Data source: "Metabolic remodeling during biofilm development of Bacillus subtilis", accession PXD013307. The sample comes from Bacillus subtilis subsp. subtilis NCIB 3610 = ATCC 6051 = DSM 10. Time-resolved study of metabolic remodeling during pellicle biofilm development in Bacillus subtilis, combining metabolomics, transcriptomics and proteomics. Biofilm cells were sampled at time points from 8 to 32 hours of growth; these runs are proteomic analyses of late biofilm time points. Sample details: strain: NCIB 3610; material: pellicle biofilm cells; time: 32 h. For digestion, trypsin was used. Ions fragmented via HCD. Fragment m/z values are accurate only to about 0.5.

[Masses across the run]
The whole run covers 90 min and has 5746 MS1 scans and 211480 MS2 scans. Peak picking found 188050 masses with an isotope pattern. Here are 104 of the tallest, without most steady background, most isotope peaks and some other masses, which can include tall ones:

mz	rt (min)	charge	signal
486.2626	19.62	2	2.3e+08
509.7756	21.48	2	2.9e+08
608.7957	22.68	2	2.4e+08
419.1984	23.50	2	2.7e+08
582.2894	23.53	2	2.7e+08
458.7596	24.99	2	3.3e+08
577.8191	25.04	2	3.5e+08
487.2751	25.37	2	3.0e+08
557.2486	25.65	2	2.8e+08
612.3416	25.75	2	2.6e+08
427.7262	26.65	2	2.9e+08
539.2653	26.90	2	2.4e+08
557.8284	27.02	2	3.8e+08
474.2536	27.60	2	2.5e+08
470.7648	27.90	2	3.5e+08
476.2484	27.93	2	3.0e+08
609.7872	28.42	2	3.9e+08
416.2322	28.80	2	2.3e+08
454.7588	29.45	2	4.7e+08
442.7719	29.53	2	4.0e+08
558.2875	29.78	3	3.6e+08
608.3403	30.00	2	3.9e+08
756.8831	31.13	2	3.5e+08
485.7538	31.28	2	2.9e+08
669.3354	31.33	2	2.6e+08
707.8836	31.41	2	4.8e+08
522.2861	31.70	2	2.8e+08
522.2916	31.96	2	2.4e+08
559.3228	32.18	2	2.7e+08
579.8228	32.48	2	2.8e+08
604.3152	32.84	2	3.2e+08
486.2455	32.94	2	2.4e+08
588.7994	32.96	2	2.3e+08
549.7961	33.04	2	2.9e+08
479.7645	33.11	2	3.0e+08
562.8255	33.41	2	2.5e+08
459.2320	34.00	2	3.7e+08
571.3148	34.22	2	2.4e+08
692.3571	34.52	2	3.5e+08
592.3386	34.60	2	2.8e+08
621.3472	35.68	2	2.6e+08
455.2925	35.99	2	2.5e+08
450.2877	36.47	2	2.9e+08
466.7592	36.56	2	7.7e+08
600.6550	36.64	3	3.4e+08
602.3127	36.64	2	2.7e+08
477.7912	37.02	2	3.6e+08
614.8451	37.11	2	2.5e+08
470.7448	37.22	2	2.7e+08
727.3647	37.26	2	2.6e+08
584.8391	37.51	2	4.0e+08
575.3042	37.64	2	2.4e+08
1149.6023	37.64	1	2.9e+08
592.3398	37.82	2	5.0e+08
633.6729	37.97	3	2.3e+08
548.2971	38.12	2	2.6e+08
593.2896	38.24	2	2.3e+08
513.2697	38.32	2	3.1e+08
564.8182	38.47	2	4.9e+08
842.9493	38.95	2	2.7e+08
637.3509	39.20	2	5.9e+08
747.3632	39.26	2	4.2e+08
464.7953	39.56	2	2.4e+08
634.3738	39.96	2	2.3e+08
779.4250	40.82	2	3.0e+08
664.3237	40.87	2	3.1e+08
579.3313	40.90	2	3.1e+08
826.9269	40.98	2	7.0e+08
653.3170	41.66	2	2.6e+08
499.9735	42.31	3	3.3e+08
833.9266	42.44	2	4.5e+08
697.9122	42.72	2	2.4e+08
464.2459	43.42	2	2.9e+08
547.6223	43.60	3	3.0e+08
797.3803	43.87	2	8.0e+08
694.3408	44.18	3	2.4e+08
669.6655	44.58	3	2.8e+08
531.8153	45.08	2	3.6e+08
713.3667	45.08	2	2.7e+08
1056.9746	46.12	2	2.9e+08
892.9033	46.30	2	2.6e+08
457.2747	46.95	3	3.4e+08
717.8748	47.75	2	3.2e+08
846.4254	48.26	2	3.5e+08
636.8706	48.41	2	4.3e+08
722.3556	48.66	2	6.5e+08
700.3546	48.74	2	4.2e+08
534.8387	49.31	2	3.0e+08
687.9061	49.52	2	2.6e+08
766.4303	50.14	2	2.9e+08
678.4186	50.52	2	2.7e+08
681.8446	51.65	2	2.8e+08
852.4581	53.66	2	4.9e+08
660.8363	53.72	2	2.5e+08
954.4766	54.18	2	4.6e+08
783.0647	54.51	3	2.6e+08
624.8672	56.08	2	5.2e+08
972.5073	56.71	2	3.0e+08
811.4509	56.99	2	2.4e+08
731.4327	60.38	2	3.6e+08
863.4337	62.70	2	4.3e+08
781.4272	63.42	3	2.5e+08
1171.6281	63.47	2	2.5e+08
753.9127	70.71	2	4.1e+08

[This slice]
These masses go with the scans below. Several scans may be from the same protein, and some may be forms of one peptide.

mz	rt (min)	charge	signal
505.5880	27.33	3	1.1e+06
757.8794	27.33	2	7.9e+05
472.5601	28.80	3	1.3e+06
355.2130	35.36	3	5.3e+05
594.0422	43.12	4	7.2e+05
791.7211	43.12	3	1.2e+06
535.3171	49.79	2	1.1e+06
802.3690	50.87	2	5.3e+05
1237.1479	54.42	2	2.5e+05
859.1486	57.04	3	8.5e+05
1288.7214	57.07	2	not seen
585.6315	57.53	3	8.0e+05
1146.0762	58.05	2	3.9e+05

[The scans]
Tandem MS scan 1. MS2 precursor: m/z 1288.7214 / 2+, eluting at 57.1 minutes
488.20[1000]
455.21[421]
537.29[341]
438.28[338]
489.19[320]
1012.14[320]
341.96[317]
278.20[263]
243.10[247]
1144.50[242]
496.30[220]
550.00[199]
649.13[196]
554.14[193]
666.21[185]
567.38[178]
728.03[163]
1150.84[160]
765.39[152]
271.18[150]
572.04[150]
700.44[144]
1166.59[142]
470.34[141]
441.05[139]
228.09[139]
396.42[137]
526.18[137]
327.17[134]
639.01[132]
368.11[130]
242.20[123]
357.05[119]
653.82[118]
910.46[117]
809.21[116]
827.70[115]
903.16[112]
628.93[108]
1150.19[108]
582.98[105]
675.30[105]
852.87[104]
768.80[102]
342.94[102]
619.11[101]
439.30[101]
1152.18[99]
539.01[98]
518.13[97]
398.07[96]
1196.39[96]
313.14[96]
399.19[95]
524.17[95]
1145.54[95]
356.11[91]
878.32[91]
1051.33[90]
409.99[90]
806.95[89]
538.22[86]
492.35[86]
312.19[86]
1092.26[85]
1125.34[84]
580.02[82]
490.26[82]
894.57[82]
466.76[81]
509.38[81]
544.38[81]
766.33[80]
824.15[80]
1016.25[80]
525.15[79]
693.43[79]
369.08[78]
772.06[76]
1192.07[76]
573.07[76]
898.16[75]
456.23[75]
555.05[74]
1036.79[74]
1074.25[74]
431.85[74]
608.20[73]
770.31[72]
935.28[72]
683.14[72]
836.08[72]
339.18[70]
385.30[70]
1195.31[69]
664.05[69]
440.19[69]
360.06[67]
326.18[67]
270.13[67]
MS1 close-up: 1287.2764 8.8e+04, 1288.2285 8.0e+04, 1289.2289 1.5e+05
Ranked matches:
* LVNAGVPVGNQAVVLAGINDSVPIMK via the M+1 peak, 0.50
* something unlisted, 0.50
From: L-lysine 2,3-aminomutase (kamA, O34676), if the peptide is right
Fragment matches:
488.20: y4
455.21: b5
537.29: b6-NH3
438.28: b5-NH3
489.19: y4 M+1
278.20: y2
1144.50: y11
554.14: b6
526.18: a6
327.17: b3
439.30: b5-NH3 M+1
398.07: b4
1145.54: y11 M+1
538.22: b6-NH3 M+1
456.23: b5 M+1
555.05: b6 M+1

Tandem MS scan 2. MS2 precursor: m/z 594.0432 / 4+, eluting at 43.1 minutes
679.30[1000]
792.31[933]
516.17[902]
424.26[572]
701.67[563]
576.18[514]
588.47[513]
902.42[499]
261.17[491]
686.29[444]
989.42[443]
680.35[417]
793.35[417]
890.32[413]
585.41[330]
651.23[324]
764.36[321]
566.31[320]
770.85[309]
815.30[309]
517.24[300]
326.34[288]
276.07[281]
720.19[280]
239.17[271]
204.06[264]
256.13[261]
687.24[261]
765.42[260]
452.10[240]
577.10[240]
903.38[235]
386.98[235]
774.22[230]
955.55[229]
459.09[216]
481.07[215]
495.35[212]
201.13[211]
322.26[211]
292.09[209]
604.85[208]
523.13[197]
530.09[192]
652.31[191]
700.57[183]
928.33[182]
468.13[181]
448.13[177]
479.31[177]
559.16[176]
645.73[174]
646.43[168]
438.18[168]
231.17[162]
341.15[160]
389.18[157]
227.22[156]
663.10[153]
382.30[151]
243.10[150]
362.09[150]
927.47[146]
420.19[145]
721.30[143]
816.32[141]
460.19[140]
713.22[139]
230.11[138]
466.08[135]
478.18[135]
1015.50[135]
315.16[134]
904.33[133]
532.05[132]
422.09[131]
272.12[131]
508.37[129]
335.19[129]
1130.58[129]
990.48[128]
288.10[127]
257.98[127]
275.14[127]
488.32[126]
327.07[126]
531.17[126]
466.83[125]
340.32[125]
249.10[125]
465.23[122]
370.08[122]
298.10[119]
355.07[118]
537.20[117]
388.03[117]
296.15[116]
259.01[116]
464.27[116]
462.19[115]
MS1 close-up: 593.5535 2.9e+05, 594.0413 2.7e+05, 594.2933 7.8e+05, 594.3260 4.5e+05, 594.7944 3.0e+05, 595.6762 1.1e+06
Ranked matches:
* VRPYYIYQC(+57.02)DLSEGIGHFR, 0.99
From: L-lysine 2,3-aminomutase (kamA, O34676)
Fragment matches:
679.30: b5
792.31: b6
516.17: y4 or b4
902.42: y8
686.29: y6
680.35: b5 M+1
793.35: b6 M+1
770.85: b12-H2O^2
815.30: y7
256.13: b2
687.24: y6 M+1
903.38: y8 M+1
459.09: y3
645.73: y11^2
816.32: y7 M+1
478.18: b7^2
1015.50: y9
508.37: y9^2
340.32: b5^2

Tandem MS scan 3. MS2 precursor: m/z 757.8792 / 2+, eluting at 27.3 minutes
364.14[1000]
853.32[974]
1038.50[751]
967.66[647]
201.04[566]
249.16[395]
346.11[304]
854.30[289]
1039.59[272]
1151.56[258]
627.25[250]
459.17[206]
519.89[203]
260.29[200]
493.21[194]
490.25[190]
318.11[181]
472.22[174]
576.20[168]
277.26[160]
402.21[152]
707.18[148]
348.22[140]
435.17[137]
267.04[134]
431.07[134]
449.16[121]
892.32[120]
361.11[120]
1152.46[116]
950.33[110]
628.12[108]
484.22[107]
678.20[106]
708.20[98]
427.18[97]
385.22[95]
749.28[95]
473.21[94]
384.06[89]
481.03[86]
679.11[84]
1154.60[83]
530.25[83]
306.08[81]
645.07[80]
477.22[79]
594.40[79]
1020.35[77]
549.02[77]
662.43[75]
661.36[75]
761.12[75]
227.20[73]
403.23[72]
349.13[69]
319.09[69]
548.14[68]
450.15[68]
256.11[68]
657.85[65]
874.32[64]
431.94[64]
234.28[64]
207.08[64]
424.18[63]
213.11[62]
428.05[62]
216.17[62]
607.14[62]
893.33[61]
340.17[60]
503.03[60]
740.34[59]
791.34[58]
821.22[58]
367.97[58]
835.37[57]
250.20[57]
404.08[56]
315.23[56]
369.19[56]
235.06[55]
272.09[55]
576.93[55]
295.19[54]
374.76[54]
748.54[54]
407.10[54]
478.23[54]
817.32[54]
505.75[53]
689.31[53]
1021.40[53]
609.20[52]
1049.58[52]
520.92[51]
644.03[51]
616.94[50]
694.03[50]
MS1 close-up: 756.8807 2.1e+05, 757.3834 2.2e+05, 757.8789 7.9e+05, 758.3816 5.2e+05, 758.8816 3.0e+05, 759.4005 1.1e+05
Ranked matches:
* EAYIANPEHETLK, 0.99
From: L-lysine 2,3-aminomutase (kamA, O34676)
Fragment matches:
364.14: b3
853.32: y7
1038.50: y9
967.66: y8
201.04: b2
346.11: b3-H2O
854.30: y7 M+1
1039.59: y9 M+1
1151.56: y10
627.25: y5
459.17: b4-H2O
519.89: y9^2
260.29: y2
490.25: y4
472.22: y4-H2O
576.20: y10^2
449.16: a4
361.11: y3
1152.46: y10 M+1
628.12: y5 M+1
484.22: y8^2
427.18: y7^2
1154.60: b10
530.25: b5-H2O
477.22: b4
548.14: b5
657.85: y11^2
835.37: y7-H2O

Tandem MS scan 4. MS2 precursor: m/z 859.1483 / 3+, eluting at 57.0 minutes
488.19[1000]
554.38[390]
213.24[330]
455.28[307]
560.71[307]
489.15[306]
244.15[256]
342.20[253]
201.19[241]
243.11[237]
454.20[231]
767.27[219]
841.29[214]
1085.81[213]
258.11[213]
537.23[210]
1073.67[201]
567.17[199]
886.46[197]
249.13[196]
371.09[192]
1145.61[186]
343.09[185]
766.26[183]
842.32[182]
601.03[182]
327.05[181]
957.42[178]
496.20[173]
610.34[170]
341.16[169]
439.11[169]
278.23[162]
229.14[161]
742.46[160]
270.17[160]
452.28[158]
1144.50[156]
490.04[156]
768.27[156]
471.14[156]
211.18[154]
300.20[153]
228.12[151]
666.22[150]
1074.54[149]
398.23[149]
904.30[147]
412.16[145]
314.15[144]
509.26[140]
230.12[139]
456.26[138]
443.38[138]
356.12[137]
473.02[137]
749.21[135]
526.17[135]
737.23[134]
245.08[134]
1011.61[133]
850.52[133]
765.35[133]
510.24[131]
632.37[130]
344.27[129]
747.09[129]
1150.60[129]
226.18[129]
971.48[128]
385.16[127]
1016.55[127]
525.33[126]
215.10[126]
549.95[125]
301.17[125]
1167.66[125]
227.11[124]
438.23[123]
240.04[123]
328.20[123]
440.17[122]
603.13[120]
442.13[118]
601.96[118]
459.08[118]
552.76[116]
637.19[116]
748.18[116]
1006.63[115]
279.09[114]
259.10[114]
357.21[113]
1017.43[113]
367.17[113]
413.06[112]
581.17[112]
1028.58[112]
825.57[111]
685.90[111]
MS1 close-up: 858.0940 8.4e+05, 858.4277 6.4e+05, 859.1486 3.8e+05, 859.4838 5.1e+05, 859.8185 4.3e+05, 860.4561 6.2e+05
Ranked matches:
* LVNAGVPVGNQAVVLAGINDSVPIMK, 0.90
From: L-lysine 2,3-aminomutase (kamA, O34676)
Fragment matches:
488.19: y4
554.38: b6
213.24: b2
455.28: b5
489.15: y4 M+1
1073.67: y10
886.46: y8-NH3
610.34: b13^2
278.23: y2
1074.54: y10 M+1
398.23: b4
1011.61: y20^2
1016.55: y9
438.23: b5-NH3

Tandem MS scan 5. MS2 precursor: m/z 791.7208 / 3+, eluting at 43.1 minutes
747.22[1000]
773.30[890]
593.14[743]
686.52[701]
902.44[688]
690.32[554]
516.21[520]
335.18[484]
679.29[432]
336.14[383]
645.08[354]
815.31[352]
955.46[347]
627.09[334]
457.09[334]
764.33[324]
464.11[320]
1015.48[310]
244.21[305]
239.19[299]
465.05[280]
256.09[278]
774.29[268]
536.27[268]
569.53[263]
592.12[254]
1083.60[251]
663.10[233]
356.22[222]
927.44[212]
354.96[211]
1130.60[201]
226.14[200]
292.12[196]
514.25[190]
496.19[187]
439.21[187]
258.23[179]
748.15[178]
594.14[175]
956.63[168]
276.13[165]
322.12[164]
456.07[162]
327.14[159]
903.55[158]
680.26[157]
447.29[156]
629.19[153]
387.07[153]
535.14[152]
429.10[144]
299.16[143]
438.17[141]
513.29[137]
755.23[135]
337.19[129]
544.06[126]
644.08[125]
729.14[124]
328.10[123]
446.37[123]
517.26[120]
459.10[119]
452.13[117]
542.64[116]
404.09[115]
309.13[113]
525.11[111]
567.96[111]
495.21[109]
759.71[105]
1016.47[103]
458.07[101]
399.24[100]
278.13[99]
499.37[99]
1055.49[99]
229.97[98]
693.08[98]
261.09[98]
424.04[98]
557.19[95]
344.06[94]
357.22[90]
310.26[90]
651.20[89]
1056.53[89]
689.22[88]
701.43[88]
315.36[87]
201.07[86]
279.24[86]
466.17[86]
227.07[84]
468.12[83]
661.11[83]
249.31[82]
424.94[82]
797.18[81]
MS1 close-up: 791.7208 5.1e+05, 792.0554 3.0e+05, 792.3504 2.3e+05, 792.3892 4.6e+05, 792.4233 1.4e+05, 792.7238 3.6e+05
The same neutral mass as scan 2, in a different charge state and at about the same time. Shared peaks include scan 2's b2, b5, y6, y7, y8 and y9.
Ranked matches:
* VRPYYIYQC(+57.02)DLSEGIGHFR, 0.99
From: L-lysine 2,3-aminomutase (kamA, O34676)
Fragment matches:
686.52: y6
902.44: y8
516.21: y4 or b4
335.18: b3-H2O
679.29: b5
815.31: y7
955.46: b7
1015.48: y9
256.09: b2
1083.60: b8
1130.60: y10
956.63: b7 M+1
322.12: y2
903.55: y8 M+1
680.26: b5 M+1
1016.47: y9 M+1

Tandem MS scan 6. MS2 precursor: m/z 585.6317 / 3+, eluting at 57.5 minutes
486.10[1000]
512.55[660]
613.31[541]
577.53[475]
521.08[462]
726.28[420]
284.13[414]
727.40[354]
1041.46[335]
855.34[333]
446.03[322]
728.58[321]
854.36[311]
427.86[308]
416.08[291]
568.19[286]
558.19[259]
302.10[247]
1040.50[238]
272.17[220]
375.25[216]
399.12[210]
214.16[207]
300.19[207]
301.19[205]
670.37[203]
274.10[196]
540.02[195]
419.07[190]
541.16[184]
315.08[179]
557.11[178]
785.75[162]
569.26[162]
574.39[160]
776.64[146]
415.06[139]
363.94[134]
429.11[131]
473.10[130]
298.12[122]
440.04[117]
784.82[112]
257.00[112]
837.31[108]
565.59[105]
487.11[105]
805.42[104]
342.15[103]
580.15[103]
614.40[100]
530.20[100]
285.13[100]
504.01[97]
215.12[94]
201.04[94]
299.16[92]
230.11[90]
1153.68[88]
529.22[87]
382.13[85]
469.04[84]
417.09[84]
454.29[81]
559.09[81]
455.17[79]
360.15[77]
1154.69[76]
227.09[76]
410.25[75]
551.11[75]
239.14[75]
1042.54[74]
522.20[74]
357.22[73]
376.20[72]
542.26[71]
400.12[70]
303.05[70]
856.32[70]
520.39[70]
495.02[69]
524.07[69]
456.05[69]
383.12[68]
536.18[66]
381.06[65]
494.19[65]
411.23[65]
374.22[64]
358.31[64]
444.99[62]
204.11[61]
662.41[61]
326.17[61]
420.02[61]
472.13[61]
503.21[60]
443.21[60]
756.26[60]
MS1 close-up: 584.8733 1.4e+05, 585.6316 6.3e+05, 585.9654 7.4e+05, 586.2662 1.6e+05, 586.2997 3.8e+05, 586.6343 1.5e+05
Ranked matches:
* WNDWLWQLTHTVR, 0.99
From: L-lysine 2,3-aminomutase (kamA, O34676)
Fragment matches:
613.31: y5
577.53: y9^2
521.08: y8^2
726.28: y6
284.13: b2-NH3
854.36: y7
427.86: y7^2
416.08: b3
1040.50: y8
375.25: y3
399.12: b3-NH3
670.37: y10^2
274.10: y2
363.94: y6^2
784.82: y12^2
614.40: y5 M+1
1153.68: y9
417.09: b3 M+1
1154.69: y9 M+1
357.22: y3-H2O
376.20: y3 M+1
400.12: b3-NH3 M+1
494.19: y4-H2O

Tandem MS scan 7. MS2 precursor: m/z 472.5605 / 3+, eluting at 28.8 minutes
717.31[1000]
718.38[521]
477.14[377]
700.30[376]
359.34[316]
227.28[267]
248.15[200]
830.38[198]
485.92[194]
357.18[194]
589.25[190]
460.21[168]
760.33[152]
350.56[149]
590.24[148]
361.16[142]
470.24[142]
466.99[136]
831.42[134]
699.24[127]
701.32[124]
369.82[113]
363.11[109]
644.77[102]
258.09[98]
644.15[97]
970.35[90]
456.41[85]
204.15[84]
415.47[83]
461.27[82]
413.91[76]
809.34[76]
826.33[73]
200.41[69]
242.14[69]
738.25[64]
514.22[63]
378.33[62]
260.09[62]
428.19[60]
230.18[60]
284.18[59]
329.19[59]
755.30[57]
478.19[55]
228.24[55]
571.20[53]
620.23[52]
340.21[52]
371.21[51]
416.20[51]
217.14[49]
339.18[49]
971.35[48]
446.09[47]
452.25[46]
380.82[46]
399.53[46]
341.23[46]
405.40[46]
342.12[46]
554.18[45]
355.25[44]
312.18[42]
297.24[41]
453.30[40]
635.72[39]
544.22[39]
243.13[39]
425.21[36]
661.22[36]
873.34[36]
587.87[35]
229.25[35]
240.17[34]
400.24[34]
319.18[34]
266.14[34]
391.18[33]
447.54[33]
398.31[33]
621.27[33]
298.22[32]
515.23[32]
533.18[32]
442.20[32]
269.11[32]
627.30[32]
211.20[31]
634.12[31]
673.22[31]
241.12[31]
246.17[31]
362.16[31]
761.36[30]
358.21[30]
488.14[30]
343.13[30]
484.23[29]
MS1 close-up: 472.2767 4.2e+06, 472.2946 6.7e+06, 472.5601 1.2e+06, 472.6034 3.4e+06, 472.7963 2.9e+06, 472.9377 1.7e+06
Ranked matches:
* MQSVPLSEEMHK, 0.90
From: L-lysine 2,3-aminomutase (kamA, O34676)
Fragment matches:
485.92: y8^2
760.33: y6
970.35: y8
260.09: b2
284.18: y2
971.35: y8 M+1
544.22: y4
873.34: y7
673.22: y5
761.36: y6 M+1

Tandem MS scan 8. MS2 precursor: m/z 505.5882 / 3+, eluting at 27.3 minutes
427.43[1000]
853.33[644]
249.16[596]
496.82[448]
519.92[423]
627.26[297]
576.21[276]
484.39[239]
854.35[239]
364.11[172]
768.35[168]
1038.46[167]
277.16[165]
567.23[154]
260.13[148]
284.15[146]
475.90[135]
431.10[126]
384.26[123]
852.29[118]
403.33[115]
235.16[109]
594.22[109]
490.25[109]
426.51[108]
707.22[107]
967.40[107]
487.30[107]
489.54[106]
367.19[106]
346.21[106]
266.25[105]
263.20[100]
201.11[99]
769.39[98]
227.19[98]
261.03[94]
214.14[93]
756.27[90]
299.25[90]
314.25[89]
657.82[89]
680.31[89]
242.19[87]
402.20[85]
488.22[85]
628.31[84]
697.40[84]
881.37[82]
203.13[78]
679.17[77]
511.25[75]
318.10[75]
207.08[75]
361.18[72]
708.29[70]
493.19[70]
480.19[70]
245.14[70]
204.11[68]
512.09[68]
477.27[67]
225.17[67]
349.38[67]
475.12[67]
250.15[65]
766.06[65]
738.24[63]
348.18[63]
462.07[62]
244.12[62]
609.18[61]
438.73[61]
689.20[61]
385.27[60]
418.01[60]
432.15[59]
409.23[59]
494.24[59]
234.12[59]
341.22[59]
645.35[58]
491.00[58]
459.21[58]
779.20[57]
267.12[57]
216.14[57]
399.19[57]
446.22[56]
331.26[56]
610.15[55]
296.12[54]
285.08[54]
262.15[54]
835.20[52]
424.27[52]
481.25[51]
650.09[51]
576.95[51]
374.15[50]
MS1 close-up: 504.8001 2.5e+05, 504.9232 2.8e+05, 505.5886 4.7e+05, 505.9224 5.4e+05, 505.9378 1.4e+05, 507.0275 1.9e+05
Same neutral mass as scan 3, in a different charge state and at about the same time. Shared peaks include that scan's y7, y7^2, y8, y8^2, y9, y9^2, y10^2 and y11^2.
Ranked matches:
* EAYIANPEHETLK, 0.99
From: L-lysine 2,3-aminomutase (kamA, O34676)
Fragment matches:
427.43: y7^2
853.33: y7
519.92: y9^2
627.26: y5
576.21: y10^2
484.39: y8^2
854.35: y7 M+1
364.11: b3
1038.46: y9
260.13: y2
490.25: y4
967.40: y8
201.11: b2
756.27: y6
314.25: y5^2
657.82: y11^2
361.18: y3
477.27: b4
459.21: b4-H2O

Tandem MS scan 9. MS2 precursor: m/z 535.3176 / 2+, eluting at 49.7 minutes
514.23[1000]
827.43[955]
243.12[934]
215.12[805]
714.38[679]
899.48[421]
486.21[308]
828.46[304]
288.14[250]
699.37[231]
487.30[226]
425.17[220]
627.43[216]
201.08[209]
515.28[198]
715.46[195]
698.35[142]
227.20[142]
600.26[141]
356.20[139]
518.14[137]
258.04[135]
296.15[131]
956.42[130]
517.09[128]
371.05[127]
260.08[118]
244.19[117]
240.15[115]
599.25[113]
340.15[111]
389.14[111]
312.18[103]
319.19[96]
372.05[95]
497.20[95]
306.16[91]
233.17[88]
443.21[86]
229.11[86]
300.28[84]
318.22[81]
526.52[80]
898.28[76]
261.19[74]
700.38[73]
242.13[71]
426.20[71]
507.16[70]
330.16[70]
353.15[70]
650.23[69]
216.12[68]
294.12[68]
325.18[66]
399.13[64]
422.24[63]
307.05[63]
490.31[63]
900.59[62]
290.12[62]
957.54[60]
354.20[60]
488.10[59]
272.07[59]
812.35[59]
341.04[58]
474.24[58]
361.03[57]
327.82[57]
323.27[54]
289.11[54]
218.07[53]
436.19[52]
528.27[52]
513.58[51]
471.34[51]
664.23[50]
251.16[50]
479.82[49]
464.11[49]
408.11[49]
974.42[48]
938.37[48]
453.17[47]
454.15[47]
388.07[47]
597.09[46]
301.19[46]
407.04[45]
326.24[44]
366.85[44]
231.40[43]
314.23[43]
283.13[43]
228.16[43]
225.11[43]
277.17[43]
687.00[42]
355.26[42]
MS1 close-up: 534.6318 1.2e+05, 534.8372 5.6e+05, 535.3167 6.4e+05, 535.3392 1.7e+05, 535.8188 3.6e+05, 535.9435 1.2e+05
Ranked matches:
* LELSIPELR, 0.99
From: Transcription factor FapR (fapR, O34835)
Fragment matches:
514.23: y4
827.43: y7
243.12: b2
215.12: a2
714.38: y6
828.46: y7 M+1
288.14: y2
425.17: b4-H2O
627.43: y5
515.28: y4 M+1
715.46: y6 M+1
356.20: b3
956.42: y8
497.20: y4-NH3
443.21: b4
426.20: b4-H2O M+1
957.54: y8 M+1
225.11: b2-H2O

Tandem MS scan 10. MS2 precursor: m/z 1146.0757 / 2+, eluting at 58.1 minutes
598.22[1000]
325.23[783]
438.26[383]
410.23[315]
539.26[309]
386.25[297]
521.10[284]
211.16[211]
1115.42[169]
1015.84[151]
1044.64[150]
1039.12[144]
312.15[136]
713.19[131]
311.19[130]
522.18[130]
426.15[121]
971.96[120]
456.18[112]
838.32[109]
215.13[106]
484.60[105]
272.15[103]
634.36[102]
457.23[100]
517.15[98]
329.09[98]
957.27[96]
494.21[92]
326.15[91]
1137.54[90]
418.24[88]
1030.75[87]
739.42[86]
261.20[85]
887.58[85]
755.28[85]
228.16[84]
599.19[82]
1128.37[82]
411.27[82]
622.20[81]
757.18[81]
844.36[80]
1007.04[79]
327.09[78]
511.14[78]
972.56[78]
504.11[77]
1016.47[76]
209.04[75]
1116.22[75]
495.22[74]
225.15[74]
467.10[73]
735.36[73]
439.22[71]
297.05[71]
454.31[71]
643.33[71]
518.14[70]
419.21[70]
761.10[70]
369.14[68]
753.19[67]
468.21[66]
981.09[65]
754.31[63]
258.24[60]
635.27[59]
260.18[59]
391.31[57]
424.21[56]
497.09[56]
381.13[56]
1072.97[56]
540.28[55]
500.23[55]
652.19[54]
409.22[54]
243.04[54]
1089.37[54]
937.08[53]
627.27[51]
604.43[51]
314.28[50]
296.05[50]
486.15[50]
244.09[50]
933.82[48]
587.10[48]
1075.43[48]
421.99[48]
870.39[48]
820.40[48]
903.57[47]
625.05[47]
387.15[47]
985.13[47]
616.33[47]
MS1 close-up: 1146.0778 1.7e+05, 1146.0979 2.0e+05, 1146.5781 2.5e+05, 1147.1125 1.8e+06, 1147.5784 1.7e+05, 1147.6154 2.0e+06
Ranked matches:
* TIPLNITPYYASLMDPDNPR, 0.99
From: L-lysine 2,3-aminomutase (kamA, O34676)
Fragment matches:
598.22: y5
539.26: b5
386.25: y3
1115.42: y10
1039.12: y18^2
312.15: b3
713.19: y6
215.13: b2
272.15: y2
634.36: b6-H2O
957.27: y8
599.19: y5 M+1
844.36: y7
735.36: b7-H2O
369.14: y3-NH3
540.28: b5 M+1
387.15: y3 M+1

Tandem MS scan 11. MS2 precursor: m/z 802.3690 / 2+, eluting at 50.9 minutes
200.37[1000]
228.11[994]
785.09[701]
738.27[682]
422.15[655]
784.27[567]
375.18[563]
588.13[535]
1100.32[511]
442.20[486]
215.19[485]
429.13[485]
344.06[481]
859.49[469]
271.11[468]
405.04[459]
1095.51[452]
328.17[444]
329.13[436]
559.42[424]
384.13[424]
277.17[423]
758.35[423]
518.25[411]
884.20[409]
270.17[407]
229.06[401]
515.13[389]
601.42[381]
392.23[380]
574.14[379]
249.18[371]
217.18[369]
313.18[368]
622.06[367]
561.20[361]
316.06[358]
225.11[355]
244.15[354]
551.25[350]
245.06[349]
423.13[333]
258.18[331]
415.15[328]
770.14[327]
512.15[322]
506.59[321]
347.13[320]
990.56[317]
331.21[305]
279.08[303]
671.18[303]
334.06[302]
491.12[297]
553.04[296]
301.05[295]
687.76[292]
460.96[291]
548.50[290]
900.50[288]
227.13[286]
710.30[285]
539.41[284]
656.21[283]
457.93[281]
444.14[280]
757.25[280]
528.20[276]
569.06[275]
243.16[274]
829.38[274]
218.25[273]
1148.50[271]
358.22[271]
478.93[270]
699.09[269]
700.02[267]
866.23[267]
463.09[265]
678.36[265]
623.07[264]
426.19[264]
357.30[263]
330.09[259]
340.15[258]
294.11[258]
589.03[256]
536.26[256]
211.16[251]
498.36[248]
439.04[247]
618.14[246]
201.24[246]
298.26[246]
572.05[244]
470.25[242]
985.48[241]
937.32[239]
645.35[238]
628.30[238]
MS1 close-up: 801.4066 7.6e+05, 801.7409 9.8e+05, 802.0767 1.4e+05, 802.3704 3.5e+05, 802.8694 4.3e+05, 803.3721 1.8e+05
Ranked matches:
* NIFEDTDFAEGFAK, 0.99
From: Spore germination protein GerD (gerD, P16450)
Fragment matches:
228.11: b2
422.15: y4
375.18: b3
1100.32: y10
884.20: y8
551.25: y5
347.13: a3 or y3-H2O
985.48: y9

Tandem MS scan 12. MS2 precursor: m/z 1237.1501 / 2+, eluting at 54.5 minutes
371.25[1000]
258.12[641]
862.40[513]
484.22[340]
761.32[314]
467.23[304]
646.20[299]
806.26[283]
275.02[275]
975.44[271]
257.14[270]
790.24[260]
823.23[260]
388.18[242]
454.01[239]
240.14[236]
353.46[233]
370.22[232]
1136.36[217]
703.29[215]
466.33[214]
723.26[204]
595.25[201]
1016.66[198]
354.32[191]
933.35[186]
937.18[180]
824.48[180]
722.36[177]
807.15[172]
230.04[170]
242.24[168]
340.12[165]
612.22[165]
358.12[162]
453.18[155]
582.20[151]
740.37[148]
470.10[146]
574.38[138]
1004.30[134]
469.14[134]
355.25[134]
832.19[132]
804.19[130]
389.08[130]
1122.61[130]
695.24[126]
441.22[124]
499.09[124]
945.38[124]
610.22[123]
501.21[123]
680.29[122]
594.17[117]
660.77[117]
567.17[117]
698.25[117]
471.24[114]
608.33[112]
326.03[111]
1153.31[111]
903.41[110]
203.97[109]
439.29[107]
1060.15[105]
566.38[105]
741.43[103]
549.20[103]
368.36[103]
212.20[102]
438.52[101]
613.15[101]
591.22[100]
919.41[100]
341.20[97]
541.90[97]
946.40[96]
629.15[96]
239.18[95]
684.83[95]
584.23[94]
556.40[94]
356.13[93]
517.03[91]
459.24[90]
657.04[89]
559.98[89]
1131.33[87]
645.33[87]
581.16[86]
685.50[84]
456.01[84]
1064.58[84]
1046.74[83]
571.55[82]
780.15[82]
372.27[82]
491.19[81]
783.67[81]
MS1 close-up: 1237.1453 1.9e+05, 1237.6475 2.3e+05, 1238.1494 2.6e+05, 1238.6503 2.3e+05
Ranked matches:
* QELLQQTIQATPFITDEELAGK, 0.99
From: Transcription factor FapR (fapR, O34835)
Fragment matches:
371.25: b3
258.12: b2
862.40: y8
484.22: b4
761.32: y7
467.23: b4-NH3
646.20: y6
975.44: y9
257.14: y3-H2O
388.18: y4
240.14: b2-H2O
370.22: y4-H2O
723.26: b6-NH3
595.25: b5-NH3
722.36: b6-H2O
230.04: a2
612.22: b5
740.37: b6
1122.61: y10
594.17: b5-H2O
1064.58: b9-H2O
372.27: b3 M+1

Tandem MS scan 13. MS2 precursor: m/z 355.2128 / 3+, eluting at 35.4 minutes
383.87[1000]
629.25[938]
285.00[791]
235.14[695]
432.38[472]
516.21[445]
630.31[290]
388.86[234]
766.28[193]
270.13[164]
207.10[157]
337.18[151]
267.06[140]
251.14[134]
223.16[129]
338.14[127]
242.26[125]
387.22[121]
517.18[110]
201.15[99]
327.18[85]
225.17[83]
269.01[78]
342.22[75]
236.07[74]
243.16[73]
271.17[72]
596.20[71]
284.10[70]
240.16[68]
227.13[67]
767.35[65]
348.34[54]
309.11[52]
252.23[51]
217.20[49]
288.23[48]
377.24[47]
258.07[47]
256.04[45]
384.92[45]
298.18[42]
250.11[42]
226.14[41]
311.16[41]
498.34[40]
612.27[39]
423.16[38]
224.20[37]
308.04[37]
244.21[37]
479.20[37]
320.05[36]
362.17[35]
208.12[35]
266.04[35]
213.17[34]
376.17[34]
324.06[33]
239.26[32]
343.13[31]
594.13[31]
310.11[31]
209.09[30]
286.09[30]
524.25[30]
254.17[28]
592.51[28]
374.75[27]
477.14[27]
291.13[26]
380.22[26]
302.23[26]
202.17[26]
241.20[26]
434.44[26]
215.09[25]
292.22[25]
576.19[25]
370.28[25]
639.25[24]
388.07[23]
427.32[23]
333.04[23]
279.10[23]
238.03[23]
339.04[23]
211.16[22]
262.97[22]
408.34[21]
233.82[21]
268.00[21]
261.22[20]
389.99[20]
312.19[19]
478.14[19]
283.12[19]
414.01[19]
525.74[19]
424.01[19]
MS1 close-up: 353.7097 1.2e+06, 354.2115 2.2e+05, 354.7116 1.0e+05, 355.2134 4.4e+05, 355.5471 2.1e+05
Ranked matches:
* SIPHLEVIR, 0.98
From: L-lysine 2,3-aminomutase (kamA, O34676)
Fragment matches:
383.87: y6^2
629.25: y5
432.38: y7^2
516.21: y4
630.31: y5 M+1
388.86: b7^2
766.28: y6
270.13: a3 or y2-H2O
387.22: y3
517.18: y4 M+1
201.15: b2
767.35: y6 M+1
298.18: b3
388.07: y3 M+1

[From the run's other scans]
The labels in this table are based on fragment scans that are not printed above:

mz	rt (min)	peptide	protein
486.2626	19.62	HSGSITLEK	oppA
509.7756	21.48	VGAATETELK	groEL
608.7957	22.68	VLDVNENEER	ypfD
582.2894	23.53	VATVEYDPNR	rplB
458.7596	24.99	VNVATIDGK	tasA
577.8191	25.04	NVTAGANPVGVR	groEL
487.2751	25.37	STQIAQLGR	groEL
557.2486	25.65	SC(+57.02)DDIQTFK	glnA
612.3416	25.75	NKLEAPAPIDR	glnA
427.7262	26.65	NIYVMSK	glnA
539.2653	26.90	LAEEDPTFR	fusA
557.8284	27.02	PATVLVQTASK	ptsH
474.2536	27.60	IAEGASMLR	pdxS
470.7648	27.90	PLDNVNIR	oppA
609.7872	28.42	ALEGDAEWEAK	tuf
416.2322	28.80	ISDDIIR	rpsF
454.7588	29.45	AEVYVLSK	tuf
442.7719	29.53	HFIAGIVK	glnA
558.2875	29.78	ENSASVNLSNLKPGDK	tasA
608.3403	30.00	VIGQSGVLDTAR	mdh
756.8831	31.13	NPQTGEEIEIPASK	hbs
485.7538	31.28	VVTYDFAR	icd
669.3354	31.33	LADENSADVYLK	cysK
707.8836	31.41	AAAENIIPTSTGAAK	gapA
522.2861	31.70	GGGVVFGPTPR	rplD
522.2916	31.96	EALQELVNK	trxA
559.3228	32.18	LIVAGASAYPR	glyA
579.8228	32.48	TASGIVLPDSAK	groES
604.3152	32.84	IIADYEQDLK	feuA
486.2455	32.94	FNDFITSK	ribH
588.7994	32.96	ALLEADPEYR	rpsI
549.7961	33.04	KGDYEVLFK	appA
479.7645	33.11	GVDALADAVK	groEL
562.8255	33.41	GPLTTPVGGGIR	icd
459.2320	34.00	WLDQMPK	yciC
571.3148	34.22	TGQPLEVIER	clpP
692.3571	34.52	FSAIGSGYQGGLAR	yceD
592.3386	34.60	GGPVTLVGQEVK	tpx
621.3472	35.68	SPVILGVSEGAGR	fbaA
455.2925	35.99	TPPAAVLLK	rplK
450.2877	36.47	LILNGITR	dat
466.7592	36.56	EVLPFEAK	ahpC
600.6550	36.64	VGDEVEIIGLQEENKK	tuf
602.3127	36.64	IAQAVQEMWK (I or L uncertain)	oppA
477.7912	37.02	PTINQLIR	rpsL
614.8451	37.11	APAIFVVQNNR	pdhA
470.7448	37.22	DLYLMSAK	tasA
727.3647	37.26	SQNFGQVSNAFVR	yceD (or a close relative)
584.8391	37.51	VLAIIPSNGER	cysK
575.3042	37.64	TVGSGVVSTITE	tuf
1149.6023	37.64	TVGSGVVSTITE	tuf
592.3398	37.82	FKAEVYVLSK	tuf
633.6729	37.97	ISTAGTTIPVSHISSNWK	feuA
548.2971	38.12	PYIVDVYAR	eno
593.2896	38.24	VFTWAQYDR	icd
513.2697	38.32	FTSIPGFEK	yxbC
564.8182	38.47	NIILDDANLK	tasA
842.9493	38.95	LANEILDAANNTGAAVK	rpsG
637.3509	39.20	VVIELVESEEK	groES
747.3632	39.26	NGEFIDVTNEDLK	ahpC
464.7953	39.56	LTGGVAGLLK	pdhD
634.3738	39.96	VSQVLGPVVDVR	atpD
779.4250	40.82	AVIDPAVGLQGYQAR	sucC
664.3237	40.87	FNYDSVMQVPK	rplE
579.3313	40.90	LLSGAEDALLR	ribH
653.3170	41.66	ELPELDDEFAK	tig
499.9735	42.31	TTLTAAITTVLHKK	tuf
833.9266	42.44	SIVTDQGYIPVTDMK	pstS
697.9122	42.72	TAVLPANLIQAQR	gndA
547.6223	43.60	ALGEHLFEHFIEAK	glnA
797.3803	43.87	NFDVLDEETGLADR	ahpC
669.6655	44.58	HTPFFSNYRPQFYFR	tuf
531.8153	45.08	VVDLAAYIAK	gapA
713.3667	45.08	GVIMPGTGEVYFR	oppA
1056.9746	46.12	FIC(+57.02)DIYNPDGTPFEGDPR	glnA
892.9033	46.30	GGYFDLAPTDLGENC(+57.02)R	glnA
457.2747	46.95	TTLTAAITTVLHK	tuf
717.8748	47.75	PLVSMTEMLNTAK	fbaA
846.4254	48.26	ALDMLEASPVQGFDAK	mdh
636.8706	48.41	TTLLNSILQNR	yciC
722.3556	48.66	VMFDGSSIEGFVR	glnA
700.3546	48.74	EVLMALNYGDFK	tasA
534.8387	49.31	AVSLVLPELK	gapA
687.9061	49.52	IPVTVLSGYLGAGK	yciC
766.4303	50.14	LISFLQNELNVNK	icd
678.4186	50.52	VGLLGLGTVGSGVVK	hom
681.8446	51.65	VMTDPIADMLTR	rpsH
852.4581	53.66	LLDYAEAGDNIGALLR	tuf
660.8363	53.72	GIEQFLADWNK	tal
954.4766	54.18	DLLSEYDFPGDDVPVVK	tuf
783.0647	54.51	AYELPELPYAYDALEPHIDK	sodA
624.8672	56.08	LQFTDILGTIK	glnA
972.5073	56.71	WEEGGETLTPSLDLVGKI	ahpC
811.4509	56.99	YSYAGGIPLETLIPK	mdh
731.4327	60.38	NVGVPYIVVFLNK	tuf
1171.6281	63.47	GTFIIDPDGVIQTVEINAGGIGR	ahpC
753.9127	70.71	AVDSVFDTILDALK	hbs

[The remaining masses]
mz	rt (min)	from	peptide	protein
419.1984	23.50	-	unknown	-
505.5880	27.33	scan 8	EAYIANPEHETLK	kamA
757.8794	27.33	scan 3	EAYIANPEHETLK	kamA
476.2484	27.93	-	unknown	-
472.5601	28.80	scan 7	MQSVPLSEEMHK	kamA
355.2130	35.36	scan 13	SIPHLEVIR	kamA
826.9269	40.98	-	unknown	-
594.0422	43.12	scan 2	VRPYYIYQC(+57.02)DLSEGIGHFR	kamA
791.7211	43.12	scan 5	VRPYYIYQC(+57.02)DLSEGIGHFR	kamA
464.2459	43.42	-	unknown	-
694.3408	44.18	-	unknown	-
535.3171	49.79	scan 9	LELSIPELR	fapR
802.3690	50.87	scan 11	NIFEDTDFAEGFAK	gerD
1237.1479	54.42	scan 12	QELLQQTIQATPFITDEELAGK	fapR
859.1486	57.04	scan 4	LVNAGVPVGNQAVVLAGINDSVPIMK	kamA
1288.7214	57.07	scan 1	LVNAGVPVGNQAVVLAGINDSVPIMK via the M+1 peak (uncertain)	kamA, if the peptide is right
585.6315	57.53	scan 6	WNDWLWQLTHTVR	kamA
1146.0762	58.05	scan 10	TIPLNITPYYASLMDPDNPR	kamA
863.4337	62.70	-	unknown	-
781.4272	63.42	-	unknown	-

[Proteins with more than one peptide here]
- Scans 2, 3, 4, 5, 6, 7, 8, 10 and 13: 7 peptides of L-lysine 2,3-aminomutase (kamA, O34676). These scans cover residues 26-38, 63-82, 87-98, 199-207, 257-282, 293-311 and 428-440 of its 471 residues. Scan 1 may belong here too.
- Scans 9 and 12: 2 peptides of Transcription factor FapR (fapR, O34835). These scans cover residues 9-30 and 43-51 of its 188 residues.